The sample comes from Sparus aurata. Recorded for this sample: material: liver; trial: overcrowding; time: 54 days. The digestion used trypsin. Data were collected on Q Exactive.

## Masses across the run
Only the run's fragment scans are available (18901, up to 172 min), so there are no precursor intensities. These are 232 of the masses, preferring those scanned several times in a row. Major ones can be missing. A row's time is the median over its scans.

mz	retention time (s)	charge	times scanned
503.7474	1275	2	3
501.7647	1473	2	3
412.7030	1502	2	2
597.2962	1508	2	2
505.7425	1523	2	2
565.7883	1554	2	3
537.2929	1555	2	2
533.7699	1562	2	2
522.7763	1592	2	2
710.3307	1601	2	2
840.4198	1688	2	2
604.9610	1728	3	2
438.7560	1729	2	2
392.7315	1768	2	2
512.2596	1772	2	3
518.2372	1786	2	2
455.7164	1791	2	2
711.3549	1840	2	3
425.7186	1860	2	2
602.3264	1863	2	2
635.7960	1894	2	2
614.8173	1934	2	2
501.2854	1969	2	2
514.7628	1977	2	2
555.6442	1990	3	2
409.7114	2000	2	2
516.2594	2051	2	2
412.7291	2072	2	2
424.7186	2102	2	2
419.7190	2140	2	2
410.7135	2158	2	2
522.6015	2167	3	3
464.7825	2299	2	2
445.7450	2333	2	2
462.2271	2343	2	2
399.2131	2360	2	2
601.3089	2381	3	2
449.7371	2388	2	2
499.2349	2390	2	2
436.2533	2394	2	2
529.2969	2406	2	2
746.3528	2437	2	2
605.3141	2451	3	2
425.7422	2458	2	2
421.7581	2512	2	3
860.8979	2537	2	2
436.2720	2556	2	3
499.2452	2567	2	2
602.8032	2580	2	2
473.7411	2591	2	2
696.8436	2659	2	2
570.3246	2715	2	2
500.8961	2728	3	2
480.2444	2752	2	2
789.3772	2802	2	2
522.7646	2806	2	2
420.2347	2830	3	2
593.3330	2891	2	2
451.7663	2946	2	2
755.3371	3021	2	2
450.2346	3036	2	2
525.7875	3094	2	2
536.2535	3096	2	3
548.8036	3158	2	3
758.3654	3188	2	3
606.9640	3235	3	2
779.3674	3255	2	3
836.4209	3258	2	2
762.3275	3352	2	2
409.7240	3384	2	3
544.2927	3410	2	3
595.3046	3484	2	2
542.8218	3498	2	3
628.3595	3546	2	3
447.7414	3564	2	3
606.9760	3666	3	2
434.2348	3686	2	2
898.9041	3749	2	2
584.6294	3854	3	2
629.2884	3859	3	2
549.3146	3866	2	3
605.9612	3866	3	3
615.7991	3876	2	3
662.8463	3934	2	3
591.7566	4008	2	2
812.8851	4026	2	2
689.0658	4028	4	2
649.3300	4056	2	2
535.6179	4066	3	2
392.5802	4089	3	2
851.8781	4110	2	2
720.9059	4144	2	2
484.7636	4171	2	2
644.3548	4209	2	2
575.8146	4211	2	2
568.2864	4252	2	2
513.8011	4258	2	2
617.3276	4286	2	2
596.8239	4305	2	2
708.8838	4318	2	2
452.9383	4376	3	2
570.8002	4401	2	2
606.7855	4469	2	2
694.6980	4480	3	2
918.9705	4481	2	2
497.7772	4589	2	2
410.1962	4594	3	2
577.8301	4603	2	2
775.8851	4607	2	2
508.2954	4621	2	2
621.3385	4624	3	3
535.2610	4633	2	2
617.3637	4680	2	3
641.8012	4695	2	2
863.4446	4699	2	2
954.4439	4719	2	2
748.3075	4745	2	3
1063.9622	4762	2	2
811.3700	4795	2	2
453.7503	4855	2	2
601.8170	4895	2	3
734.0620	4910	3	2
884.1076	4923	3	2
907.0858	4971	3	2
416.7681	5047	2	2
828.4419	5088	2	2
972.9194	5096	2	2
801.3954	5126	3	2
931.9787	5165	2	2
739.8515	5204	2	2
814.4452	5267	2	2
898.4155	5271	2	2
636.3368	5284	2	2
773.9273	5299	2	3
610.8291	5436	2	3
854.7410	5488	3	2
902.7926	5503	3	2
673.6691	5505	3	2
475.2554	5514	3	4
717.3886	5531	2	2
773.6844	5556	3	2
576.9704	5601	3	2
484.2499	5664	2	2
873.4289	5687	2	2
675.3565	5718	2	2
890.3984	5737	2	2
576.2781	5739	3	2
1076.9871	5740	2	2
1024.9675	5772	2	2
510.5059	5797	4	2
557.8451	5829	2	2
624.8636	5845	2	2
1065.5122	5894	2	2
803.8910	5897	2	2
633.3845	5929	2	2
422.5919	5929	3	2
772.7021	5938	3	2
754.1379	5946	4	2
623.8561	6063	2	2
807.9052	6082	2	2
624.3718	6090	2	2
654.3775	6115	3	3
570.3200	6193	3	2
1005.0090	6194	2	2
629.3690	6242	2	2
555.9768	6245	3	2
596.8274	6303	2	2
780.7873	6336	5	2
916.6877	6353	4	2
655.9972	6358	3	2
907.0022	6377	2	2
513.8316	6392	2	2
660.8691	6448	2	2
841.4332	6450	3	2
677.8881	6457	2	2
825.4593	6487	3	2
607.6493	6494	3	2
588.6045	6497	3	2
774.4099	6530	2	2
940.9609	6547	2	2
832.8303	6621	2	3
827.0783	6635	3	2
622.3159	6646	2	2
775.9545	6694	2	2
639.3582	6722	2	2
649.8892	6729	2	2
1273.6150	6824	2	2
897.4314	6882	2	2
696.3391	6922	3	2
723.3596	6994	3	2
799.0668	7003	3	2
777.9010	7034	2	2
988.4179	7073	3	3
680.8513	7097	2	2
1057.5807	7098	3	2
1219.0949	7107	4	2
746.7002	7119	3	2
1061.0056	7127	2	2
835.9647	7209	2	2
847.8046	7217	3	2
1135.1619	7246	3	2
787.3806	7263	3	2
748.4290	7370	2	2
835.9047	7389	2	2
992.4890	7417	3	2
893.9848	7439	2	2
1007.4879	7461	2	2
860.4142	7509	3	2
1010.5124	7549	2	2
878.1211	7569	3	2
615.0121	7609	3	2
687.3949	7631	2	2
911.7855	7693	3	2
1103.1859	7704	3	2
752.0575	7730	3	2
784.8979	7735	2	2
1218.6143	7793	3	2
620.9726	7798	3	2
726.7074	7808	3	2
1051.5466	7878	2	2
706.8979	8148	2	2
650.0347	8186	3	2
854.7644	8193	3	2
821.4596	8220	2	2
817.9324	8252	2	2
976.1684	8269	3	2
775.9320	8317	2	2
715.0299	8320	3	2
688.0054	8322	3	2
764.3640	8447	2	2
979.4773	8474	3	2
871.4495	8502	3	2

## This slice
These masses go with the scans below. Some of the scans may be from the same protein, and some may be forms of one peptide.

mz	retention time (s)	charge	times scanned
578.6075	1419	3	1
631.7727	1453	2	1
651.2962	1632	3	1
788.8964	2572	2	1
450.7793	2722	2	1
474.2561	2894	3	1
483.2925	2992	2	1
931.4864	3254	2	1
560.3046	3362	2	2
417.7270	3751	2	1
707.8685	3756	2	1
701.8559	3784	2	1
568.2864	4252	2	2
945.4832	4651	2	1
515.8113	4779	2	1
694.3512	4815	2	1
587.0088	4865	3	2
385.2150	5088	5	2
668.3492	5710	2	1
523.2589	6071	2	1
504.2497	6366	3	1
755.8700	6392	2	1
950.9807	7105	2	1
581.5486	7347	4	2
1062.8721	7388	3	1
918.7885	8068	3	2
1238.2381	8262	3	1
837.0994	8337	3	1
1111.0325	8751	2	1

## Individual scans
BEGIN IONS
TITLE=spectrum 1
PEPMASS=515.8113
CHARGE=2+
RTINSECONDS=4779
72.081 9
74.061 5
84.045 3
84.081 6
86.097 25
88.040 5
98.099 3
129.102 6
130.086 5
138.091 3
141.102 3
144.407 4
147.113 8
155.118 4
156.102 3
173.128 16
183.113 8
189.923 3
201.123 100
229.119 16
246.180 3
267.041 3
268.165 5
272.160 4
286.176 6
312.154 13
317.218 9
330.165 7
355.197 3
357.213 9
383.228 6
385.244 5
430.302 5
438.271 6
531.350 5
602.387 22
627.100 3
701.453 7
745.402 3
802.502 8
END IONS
Call: DLTVATIAVK 99%
Annotated peaks: 72.081 immonium V, 74.061 immonium T, 84.081 immonium K-NH3, 86.097 immonium L/I, 88.040 a1, 129.102 y1-H2O, 130.086 y1-NH3, 147.113 y1, 201.123 a2, 229.119 b2, 246.180 y2, 268.165 internal ATI-H2O, 272.160 internal TVA, 286.176 internal ATI, 312.154 b3-H2O, 317.218 y3, 330.165 b3, 357.213 internal ATIA, 385.244 internal LTVA, 430.302 y4, 531.350 y5, 602.387 y6, 701.453 y7, 802.502 y8

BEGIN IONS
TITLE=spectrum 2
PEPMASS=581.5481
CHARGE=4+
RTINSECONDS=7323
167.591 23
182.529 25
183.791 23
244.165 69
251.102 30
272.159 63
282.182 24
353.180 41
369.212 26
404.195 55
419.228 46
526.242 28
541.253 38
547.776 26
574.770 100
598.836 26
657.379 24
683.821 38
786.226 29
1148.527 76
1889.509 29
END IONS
Call: TGIFVPTGLAAFPHELMHC(cam)PK 90%
Annotated peaks: 244.165 y2, 272.159 b3, 369.212 internal PTGL, 404.195 y3, 419.228 b4, 526.242 y8(2+), 541.253 y4, 574.770 y9(2+), 683.821 y11(2+), 1148.527 y9

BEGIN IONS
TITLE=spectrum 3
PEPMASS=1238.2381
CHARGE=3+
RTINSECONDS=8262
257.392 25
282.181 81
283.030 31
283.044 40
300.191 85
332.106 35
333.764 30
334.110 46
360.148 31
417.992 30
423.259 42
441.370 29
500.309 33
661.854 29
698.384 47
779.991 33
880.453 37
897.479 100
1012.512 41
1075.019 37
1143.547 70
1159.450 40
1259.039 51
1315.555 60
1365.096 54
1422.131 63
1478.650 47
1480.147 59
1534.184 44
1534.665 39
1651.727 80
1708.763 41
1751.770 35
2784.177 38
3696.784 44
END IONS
Call: unassigned

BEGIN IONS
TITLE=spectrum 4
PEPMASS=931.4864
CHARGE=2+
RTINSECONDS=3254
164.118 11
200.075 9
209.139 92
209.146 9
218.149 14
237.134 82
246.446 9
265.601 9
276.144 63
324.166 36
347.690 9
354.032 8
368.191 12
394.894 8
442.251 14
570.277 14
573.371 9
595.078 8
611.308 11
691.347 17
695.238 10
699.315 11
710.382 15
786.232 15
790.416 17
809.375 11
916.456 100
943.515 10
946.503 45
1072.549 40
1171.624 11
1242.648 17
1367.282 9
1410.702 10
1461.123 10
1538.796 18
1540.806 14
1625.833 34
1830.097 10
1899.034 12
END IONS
Call: HVSPAGAAVGVPLTEEEAK 90%
Annotated peaks: 209.139 a2, 218.149 y2, 237.134 b2, 324.166 b3, 368.191 internal PAGAA, 570.277 internal PLTEE, 691.347 b8, 699.315 internal PLTEEE, 790.416 b9, 916.456 y8, 946.503 b11, 1072.549 y10, 1171.624 y11, 1242.648 y12, 1538.796 y16, 1625.833 y17

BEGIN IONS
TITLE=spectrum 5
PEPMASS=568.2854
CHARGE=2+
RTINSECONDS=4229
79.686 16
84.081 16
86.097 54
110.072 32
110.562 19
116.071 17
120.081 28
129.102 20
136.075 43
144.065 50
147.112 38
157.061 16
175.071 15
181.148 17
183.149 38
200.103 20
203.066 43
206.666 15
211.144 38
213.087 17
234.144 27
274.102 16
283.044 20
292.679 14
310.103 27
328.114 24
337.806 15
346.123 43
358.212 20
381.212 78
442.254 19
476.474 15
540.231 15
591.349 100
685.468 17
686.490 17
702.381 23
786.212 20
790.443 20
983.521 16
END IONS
Call: (ac)-TSDAQPIFSK 99%
Annotated peaks: 84.081 immonium K-NH3, 86.097 immonium L/I, 116.071 a1, 120.081 immonium F, 129.102 y1-H2O, 144.065 b1, 147.112 y1, 175.071 internal SD-CO, 183.149 internal PI-CO, 200.103 internal AQ, 203.066 internal SD, 211.144 internal PI, 213.087 b2-H2O, 234.144 y2, 274.102 internal SDA, 328.114 b3-H2O, 346.123 b3, 358.212 internal PIF, 381.212 y3, 591.349 y5, 702.381 y6-NH3, 790.443 y7

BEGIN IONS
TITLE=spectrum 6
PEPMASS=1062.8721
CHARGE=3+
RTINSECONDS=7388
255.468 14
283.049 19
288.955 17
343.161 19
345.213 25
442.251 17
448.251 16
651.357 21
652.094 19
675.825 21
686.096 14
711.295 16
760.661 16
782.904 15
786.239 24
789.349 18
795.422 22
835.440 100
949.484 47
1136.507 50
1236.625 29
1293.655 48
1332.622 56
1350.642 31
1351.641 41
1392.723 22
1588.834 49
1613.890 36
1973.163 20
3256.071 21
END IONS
Call: FTPPPGVTEDDLDLTPVVGSSLNPSPHELR 60%; else another sequence or form 40%
Annotated peaks: 651.357 y5, 835.440 y7, 949.484 y8, 1236.625 y11, 1293.655 y12, 1392.723 y13, 1588.834 y15

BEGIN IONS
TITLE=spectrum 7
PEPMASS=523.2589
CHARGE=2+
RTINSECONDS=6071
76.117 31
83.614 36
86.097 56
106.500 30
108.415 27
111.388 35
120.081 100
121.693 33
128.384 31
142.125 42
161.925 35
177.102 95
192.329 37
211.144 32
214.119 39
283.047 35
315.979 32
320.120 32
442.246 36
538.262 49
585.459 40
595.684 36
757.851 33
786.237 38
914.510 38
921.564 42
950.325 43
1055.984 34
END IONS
Call: unknown

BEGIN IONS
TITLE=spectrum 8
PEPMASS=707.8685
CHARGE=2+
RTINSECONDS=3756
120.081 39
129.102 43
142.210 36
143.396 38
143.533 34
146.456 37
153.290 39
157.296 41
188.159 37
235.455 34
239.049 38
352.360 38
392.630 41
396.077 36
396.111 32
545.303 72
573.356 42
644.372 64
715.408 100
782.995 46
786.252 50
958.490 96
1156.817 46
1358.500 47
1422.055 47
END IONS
Call: GATNINEAVLEGAR 90%
Annotated peaks: 545.303 y5, 644.372 y6, 715.408 y7, 958.490 y9

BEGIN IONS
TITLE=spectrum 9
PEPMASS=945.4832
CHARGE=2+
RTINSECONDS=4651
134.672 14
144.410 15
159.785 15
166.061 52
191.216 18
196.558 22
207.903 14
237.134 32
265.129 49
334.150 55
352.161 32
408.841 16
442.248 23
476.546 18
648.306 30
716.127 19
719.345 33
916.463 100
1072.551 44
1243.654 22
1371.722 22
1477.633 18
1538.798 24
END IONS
Call: (fo)-HVSPAGAAVGVPLTEEEAK 40%; else another sequence or form 60%
Annotated peaks: 166.061 b1, 237.134 a2, 265.129 b2, 334.150 b3-H2O, 352.161 b3, 648.306 b7, 719.345 b8, 916.463 y8, 1072.551 y10, 1538.798 y16

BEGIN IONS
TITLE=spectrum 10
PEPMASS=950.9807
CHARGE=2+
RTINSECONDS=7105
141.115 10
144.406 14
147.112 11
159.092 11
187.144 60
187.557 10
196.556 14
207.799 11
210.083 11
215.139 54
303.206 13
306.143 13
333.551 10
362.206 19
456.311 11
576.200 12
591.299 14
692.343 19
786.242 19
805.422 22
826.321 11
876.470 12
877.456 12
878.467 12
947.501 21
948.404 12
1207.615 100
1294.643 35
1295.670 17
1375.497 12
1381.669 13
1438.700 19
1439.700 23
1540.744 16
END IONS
Call: TLFTGSSPYAALTDEVTK 99%
Annotated peaks: 147.112 y1, 187.144 a2, 215.139 b2, 306.143 internal FTG, 362.206 b3, 591.299 y5, 692.343 y6, 805.422 y7, 876.470 y8, 947.501 y9, 1207.615 y11, 1294.643 y12, 1381.669 y13, 1438.700 y14, 1439.700 y14 iso1

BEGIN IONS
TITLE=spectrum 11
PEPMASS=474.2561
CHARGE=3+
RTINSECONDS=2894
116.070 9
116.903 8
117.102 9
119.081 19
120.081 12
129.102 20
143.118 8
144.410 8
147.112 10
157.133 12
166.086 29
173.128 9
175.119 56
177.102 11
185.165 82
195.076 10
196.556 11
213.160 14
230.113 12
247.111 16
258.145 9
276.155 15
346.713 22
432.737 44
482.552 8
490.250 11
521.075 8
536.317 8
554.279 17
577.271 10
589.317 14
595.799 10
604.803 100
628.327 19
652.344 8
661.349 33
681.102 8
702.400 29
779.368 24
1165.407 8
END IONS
Call: VITQDGDRFTIR 99%
Annotated peaks: 120.081 immonium F, 175.119 y1, 185.165 a2, 213.160 b2, 230.113 internal TQ, 346.713 y5(2+), 432.737 y7(2+), 490.250 y8(2+), 536.317 y4, 554.279 y9(2+), 595.799 y10-H2O(2+), 604.803 y10(2+), 652.344 y11-H2O(2+), 661.349 y11(2+)

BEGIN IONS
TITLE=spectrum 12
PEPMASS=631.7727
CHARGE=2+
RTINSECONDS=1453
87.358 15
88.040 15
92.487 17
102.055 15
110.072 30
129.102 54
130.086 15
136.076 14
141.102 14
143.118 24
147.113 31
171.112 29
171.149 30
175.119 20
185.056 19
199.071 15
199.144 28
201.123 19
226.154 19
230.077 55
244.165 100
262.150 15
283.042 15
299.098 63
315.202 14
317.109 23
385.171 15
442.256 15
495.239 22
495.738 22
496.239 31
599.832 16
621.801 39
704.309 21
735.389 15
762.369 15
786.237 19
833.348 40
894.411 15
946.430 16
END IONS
Call: DNSIEESEDPK 99%
Annotated peaks: 88.040 a1, 102.055 immonium E, 129.102 y1-H2O, 130.086 y1-NH3, 147.113 y1, 226.154 y2-H2O, 230.077 b2, 244.165 y2, 299.098 b3-H2O, 317.109 b3, 704.309 y6, 833.348 y7, 946.430 y8

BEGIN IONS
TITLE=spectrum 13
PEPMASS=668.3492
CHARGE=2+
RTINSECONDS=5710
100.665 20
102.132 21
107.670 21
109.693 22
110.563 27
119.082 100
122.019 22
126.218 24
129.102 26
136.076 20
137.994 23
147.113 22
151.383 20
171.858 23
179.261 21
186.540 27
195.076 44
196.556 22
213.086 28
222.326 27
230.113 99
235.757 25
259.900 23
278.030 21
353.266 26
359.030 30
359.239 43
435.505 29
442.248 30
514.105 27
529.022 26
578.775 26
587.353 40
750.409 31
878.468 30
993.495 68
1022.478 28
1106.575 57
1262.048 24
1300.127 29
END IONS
Call: TQIDQYIDLAR 99%
Annotated peaks: 136.076 immonium Y, 213.086 b2-NH3, 230.113 b2, 359.239 y3, 587.353 y5, 750.409 y6, 878.468 y7, 993.495 y8, 1106.575 y9

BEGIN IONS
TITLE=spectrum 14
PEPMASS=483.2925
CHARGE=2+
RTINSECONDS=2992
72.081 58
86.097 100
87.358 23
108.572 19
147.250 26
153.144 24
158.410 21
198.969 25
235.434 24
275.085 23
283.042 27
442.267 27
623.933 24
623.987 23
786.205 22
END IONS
Call: GKPIQTPPK 60%; else another sequence or form 40%
Annotated peaks: 86.097 immonium L/I, 442.267 y4

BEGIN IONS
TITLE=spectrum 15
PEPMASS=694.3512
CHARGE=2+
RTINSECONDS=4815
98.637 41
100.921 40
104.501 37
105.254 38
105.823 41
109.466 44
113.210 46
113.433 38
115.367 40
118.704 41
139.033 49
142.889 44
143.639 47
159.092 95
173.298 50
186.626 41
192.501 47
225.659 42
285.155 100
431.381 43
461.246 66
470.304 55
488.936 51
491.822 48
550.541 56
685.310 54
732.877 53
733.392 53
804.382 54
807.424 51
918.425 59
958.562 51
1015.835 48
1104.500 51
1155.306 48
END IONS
Call: VALWNEVDGQTR 90%
Annotated peaks: 159.092 immonium W, 461.246 y4, 804.382 y7, 918.425 y8, 1104.500 y9

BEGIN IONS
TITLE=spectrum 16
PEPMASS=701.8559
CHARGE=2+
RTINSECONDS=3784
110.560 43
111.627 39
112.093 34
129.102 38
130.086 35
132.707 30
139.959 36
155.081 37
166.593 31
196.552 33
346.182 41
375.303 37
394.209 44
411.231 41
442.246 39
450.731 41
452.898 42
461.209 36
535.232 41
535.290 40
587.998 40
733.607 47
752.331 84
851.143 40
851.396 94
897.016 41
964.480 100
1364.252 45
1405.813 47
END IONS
Call: GPNGLLVYQDNGR 99%
Annotated peaks: 155.081 b2, 346.182 y3, 461.209 y4, 535.290 b6-NH3, 752.331 y6, 851.396 y7, 964.480 y8

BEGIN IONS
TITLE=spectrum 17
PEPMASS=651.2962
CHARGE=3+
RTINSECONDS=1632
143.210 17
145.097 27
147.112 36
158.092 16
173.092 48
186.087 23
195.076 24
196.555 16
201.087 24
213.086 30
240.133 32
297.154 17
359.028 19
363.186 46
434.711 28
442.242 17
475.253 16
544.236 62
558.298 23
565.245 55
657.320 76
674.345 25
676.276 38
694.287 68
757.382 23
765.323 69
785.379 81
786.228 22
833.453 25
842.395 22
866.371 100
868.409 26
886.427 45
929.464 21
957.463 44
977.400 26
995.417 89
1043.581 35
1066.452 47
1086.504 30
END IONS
Call: EREELQTAETAESDSEK 99%
Annotated peaks: 147.112 y1, 173.092 y3-H2O(2+), 201.087 internal AE, 363.186 y3, 434.711 b7-H2O(2+), 544.236 b4, 565.245 y5, 657.320 b5, 676.276 y6-H2O, 694.287 y6, 757.382 a6, 765.323 y7, 785.379 b6, 866.371 y8, 868.409 b7-H2O, 886.427 b7, 929.464 a8, 957.463 b8, 977.400 y9-H2O, 995.417 y9, 1066.452 y10, 1086.504 b9

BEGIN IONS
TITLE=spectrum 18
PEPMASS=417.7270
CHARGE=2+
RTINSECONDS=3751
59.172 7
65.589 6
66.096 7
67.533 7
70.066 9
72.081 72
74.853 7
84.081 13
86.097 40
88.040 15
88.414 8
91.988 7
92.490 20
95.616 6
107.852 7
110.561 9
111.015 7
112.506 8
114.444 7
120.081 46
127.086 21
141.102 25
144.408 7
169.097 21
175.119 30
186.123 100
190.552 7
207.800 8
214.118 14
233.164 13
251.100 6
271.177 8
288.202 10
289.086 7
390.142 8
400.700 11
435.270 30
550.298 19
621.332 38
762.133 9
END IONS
Call: NVADFIR 99%
Annotated peaks: 72.081 immonium V, 86.097 immonium L/I, 88.040 immonium D, 120.081 immonium F, 175.119 y1, 186.123 a2, 214.118 b2, 271.177 y2-NH3, 288.202 y2, 435.270 y3, 550.298 y4, 621.332 y5

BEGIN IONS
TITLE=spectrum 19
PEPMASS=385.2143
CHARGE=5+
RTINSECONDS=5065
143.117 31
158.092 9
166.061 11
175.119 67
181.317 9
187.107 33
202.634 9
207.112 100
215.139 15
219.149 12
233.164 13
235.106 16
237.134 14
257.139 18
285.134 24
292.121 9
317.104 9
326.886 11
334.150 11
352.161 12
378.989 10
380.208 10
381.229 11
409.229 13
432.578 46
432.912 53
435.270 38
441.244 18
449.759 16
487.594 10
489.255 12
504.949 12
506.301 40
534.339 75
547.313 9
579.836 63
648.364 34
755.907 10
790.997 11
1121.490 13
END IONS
Call: IEGLDVHFIHVRPPHR 90%
Annotated peaks: 158.092 y1-NH3, 175.119 y1, 215.139 a2, 352.161 internal DVH, 381.229 y6(2+), 409.229 y3, 432.578 y10(3+), 432.912 y10(3+) iso1, 441.244 y7-NH3(2+), 449.759 y7(2+), 489.255 y4-NH3, 506.301 y8(2+), 579.836 y9(2+), 648.364 y10(2+)

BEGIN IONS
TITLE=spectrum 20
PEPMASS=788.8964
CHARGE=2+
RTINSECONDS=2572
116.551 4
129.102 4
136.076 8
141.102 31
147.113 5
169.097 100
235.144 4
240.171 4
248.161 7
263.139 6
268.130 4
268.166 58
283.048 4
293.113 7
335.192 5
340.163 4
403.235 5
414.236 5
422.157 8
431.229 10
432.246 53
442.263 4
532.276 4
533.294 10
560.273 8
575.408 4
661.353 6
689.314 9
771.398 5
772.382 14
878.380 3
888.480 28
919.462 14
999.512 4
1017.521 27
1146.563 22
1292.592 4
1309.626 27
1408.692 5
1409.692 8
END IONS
Call: PAVYEEVQQTPSTK 99%
Annotated peaks: 129.102 y1-H2O, 136.076 immonium Y, 141.102 a2, 147.113 y1, 169.097 b2, 235.144 internal VY-CO, 240.171 a3, 248.161 y2, 263.139 internal VY, 268.166 b3, 293.113 internal YE, 335.192 y3, 403.235 a4, 414.236 y4-H2O, 422.157 internal YEE, 431.229 b4, 432.246 y4, 532.276 a5, 533.294 y5, 560.273 b5, 661.353 y6, 689.314 b6, 771.398 y7-H2O, 772.382 y7-NH3, 888.480 y8, 999.512 y9-H2O, 1017.521 y9, 1146.563 y10, 1292.592 y11-NH3, 1309.626 y11, 1408.692 y12

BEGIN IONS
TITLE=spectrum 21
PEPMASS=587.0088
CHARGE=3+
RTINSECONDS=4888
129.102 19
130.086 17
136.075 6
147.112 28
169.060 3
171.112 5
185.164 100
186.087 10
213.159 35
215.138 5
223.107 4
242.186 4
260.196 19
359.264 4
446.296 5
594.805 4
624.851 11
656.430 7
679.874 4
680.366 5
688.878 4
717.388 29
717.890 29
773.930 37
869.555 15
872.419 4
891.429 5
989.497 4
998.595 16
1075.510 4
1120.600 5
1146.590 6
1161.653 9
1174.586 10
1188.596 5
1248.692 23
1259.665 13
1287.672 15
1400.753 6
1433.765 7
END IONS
Call: IVIGQSYEGRPLSVLK 99%
Annotated peaks: 129.102 y1-H2O, 130.086 y1-NH3, 136.075 immonium Y, 147.112 y1, 171.112 internal IG, 185.164 a2, 186.087 internal GQ, 213.159 b2, 215.138 y4-NH3(2+), 242.186 y2-H2O, 260.196 y2, 359.264 y3, 446.296 y4, 624.851 y11(2+), 656.430 y6, 679.874 y12-H2O(2+), 680.366 y12-NH3(2+), 688.878 y12(2+), 717.388 y13(2+), 717.890 y13(2+) iso1, 773.930 y14(2+), 869.555 y8, 998.595 y9, 1161.653 y10, 1248.692 y11, 1400.753 b13, 1433.765 y13

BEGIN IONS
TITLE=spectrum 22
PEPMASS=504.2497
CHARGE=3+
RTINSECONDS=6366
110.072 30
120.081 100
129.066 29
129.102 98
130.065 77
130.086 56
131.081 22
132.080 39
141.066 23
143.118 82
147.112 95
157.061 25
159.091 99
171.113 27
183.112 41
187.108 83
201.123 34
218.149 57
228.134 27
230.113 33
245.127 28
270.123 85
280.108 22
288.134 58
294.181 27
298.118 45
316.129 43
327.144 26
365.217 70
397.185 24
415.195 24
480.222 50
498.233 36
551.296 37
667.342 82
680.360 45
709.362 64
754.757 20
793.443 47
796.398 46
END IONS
Call: EWVTQASGTWFAK 99%
Annotated peaks: 120.081 immonium F, 129.102 y1-H2O, 130.086 y1-NH3, 147.112 y1, 159.091 immonium W, 183.112 y3(2+), 201.123 y2-NH3, 218.149 y2, 230.113 internal TQ, 288.134 a2, 298.118 b2-H2O, 316.129 b2, 365.217 y3, 397.185 b3-H2O, 415.195 b3, 498.233 b4-H2O, 551.296 y4, 709.362 y6, 796.398 y7

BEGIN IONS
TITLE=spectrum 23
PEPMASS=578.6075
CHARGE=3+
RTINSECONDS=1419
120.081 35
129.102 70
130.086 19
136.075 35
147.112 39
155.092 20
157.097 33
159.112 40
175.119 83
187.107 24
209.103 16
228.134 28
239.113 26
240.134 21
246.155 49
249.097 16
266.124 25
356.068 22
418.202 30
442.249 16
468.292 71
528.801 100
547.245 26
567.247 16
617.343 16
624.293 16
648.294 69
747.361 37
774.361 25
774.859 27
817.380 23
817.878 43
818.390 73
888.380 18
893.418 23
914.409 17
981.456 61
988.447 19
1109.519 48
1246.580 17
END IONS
Call: VSAETHQYAVTEQDR 99%
Annotated peaks: 136.075 immonium Y, 159.112 a2, 175.119 y1, 187.107 b2, 239.113 internal TH, 240.134 b3-H2O, 266.124 internal HQ, 418.202 y3, 547.245 y4, 648.294 y5, 747.361 y6, 774.361 y13(2+), 774.859 y13(2+) iso1, 817.878 y14(2+), 818.390 y7, 981.456 y8, 1109.519 y9, 1246.580 y10

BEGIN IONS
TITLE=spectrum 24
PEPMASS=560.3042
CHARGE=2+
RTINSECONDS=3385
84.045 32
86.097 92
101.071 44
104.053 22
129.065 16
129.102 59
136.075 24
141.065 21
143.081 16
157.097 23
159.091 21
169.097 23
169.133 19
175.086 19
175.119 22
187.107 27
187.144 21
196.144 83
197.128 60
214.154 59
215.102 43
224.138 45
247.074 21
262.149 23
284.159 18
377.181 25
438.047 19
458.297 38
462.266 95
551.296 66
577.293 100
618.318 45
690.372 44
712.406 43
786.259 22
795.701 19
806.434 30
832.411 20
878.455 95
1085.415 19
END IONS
Call: QLSTLDSLSR 99%
Annotated peaks: 84.045 immonium Q-NH3, 86.097 immonium L/I, 101.071 a1, 175.119 y1, 214.154 a2, 224.138 b2-H2O, 262.149 y2, 462.266 y4, 551.296 prec-H2O(2+), 577.293 y5, 690.372 y6, 878.455 y8

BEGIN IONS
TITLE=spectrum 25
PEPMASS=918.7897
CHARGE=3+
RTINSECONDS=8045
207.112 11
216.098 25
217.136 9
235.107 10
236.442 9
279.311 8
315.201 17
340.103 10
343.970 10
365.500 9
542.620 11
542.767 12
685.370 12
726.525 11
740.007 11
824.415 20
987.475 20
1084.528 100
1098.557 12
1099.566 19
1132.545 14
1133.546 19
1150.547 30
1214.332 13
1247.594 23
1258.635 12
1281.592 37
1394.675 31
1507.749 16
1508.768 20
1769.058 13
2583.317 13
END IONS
Call: SFISIHSYSQMLLYPYGYTSTPAK 90%
Annotated peaks: 207.112 a2, 216.098 internal SQ, 235.107 b2, 315.201 y3, 542.767 y10(2+), 685.370 b6, 824.415 y8, 987.475 y9, 1084.528 y10, 1132.545 b10-H2O, 1133.546 b10-H2O iso1, 1150.547 b10, 1247.594 y11, 1281.592 b11, 1394.675 b12, 1507.749 b13

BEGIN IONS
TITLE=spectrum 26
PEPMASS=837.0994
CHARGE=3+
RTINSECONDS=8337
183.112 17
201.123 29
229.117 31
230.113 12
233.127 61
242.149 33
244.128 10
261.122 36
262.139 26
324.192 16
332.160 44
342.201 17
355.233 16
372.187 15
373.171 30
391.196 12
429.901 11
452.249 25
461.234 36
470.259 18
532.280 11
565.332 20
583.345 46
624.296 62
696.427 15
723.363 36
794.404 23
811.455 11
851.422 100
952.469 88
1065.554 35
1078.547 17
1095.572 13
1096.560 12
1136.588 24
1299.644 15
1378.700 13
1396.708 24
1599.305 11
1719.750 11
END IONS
Call: EVLQLIDNTSPYALTGAVYAQDK 99%
Annotated peaks: 201.123 a2, 229.117 b2, 230.113 internal TGA, 233.127 internal PY-CO, 242.149 internal LQ, 244.128 y2-H2O, 261.122 internal PY, 262.139 y2, 324.192 b3-H2O, 332.160 internal PYA, 342.201 b3, 355.233 internal LQL, 372.187 y3-H2O, 373.171 y3-NH3, 391.196 internal GAVY, 452.249 b4-H2O, 461.234 y4, 470.259 b4, 565.332 b5-H2O, 583.345 b5, 624.296 y5, 696.427 b6, 723.363 y6, 794.404 y7, 811.455 b7, 851.422 y8, 952.469 y9, 1065.554 y10, 1095.572 b10-H2O, 1136.588 y11, 1299.644 y12, 1378.700 y13-H2O, 1396.708 y13

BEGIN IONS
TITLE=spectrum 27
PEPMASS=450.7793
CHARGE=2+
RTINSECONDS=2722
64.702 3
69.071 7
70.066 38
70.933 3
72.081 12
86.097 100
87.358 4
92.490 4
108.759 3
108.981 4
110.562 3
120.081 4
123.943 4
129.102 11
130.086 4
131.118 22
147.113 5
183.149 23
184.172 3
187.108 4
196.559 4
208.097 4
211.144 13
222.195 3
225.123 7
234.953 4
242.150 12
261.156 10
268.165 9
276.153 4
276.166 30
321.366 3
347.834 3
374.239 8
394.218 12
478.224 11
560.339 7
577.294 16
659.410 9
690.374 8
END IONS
Call: IQVSVLNK 98%
Annotated peaks: 72.081 immonium V, 86.097 immonium L/I, 129.102 y1-H2O, 130.086 y1-NH3, 147.113 y1, 225.123 b2-NH3, 242.150 b2, 261.156 y2, 374.239 y3, 560.339 y5, 659.410 y6

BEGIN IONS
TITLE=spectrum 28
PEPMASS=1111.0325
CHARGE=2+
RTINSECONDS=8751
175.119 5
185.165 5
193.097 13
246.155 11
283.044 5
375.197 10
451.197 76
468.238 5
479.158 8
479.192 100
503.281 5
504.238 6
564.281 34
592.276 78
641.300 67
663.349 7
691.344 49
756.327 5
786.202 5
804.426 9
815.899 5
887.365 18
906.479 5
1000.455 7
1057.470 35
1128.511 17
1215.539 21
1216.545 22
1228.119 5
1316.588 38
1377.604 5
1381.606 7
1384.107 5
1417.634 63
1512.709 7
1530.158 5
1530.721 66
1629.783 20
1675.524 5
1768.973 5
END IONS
Call: (pyro)-QFGYIVLTTSAGIMDHEEAR 99%
Annotated peaks: 175.119 y1, 246.155 y2, 375.197 y3, 451.197 a4, 479.192 b4, 504.238 y4, 564.281 a5, 592.276 b5, 641.300 y5, 663.349 a6, 691.344 b6, 756.327 y6, 804.426 b7, 887.365 y7, 1000.455 y8, 1057.470 y9, 1128.511 y10, 1215.539 y11, 1216.545 y11 iso1, 1316.588 y12, 1417.634 y13, 1512.709 y14-H2O, 1530.721 y14, 1629.783 y15

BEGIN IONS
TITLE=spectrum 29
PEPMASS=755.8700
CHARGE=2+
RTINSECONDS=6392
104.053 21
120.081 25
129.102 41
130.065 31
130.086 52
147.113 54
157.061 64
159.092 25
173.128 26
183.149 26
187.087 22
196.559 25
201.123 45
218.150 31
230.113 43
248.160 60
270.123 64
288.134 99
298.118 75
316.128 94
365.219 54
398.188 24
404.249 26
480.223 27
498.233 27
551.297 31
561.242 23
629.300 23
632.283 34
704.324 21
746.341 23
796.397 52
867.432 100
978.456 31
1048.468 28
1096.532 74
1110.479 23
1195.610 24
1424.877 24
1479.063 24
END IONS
Same neutral mass as scan 22, at another charge and at about the same time. The peaks in common include scan 22's b2, y1, y2, y3, y4 and y7.
Call: EWVTQASGTWFAK 99%
Annotated peaks: 120.081 immonium F, 129.102 y1-H2O, 130.086 y1-NH3, 147.113 y1, 159.092 immonium W, 201.123 y2-NH3, 218.150 y2, 230.113 internal TQ, 288.134 a2, 298.118 b2-H2O, 316.128 b2, 365.219 y3, 498.233 b4-H2O, 551.297 y4, 796.397 y7, 867.432 y8, 1096.532 y10, 1195.610 y11

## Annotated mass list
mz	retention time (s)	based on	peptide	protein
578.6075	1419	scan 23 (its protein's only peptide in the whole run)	VSAETHQYAVTEQDR	ERGIC2 (rests on one peptide)
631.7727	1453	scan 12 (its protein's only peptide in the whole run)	DNSIEESEDPK	ARHGAP35 (rests on one peptide)
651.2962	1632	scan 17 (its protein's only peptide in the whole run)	EREELQTAETAESDSEK	FAM114A2 (rests on one peptide)
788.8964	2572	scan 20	PAVYEEVQQTPSTK	itih3b.2
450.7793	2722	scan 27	IQVSVLNK	Epoxide hydrolase 1 (A0A671YVR0)
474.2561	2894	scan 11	VITQDGDRFTIR	RBP7
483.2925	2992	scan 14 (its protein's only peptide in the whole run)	GKPIQTPPK (uncertain)	SENP6, if the peptide is right (rests on one peptide)
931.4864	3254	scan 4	HVSPAGAAVGVPLTEEEAK	ATIC
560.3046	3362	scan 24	QLSTLDSLSR	CLEC10A
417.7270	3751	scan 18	NVADFIR	CPB1
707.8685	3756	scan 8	GATNINEAVLEGAR	itih3b.2
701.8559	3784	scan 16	GPNGLLVYQDNGR	NADH-cytochrome b5 reductase (A0A671VNW4)
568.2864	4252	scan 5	(ac)-TSDAQPIFSK	GAMT
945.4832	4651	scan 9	(fo)-HVSPAGAAVGVPLTEEEAK (only a guess)	ATIC, if the peptide is right
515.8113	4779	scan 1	DLTVATIAVK	ATIC
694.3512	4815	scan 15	VALWNEVDGQTR	WDR44
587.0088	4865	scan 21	IVIGQSYEGRPLSVLK	CPA1
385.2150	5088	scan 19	IEGLDVHFIHVRPPHR	Epoxide hydrolase 1 (A0A671YVR0)
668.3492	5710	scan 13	TQIDQYIDLAR	rtn3
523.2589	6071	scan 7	unassigned	-
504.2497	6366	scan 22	EWVTQASGTWFAK	CPA1
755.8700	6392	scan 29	EWVTQASGTWFAK	CPA1
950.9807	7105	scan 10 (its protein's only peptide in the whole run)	TLFTGSSPYAALTDEVTK	TMEM38B (rests on one peptide)
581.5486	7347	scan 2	TGIFVPTGLAAFPHELMHC(cam)PK	Epoxide hydrolase 1 (A0A671YVR0)
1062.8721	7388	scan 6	FTPPPGVTEDDLDLTPVVGSSLNPSPHELR (uncertain)	Cytochrome P450 2K1-like (A0A671X131), if the peptide is right
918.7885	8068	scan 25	SFISIHSYSQMLLYPYGYTSTPAK	CPA1
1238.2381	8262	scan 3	unassigned	-
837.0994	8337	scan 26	EVLQLIDNTSPYALTGAVYAQDK	ALDH4A1
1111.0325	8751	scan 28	(pyro)-QFGYIVLTTSAGIMDHEEAR	RPS15A

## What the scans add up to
- Scans 1 and 4: 2 peptides of Bifunctional purine biosynthesis protein ATIC (ATIC, A0A671WYC6). These scans cover residues 267-285 and 416-425 of its 591 residues. Scan 9 may belong here too.
- Scans 2, 19 and 27: 3 peptides of Epoxide hydrolase 1 (LOC115596303, A0A671YVR0). These scans cover residues 258-265, 273-288 and 538-558 of its 602 residues.
- Scans 8 and 20: 2 peptides of Inter-alpha-trypsin inhibitor heavy chain 3b, tandem duplicate 2 (itih3b.2, A0A671YDN4). These scans cover residues 342-355 and 864-877 of its 926 residues.
- Scans 21, 22, 25 and 29: 3 peptides of Carboxypeptidase A1 (CPA1, A0A671V097). These scans cover residues 160-175, 195-207 and 314-337 of its 432 residues.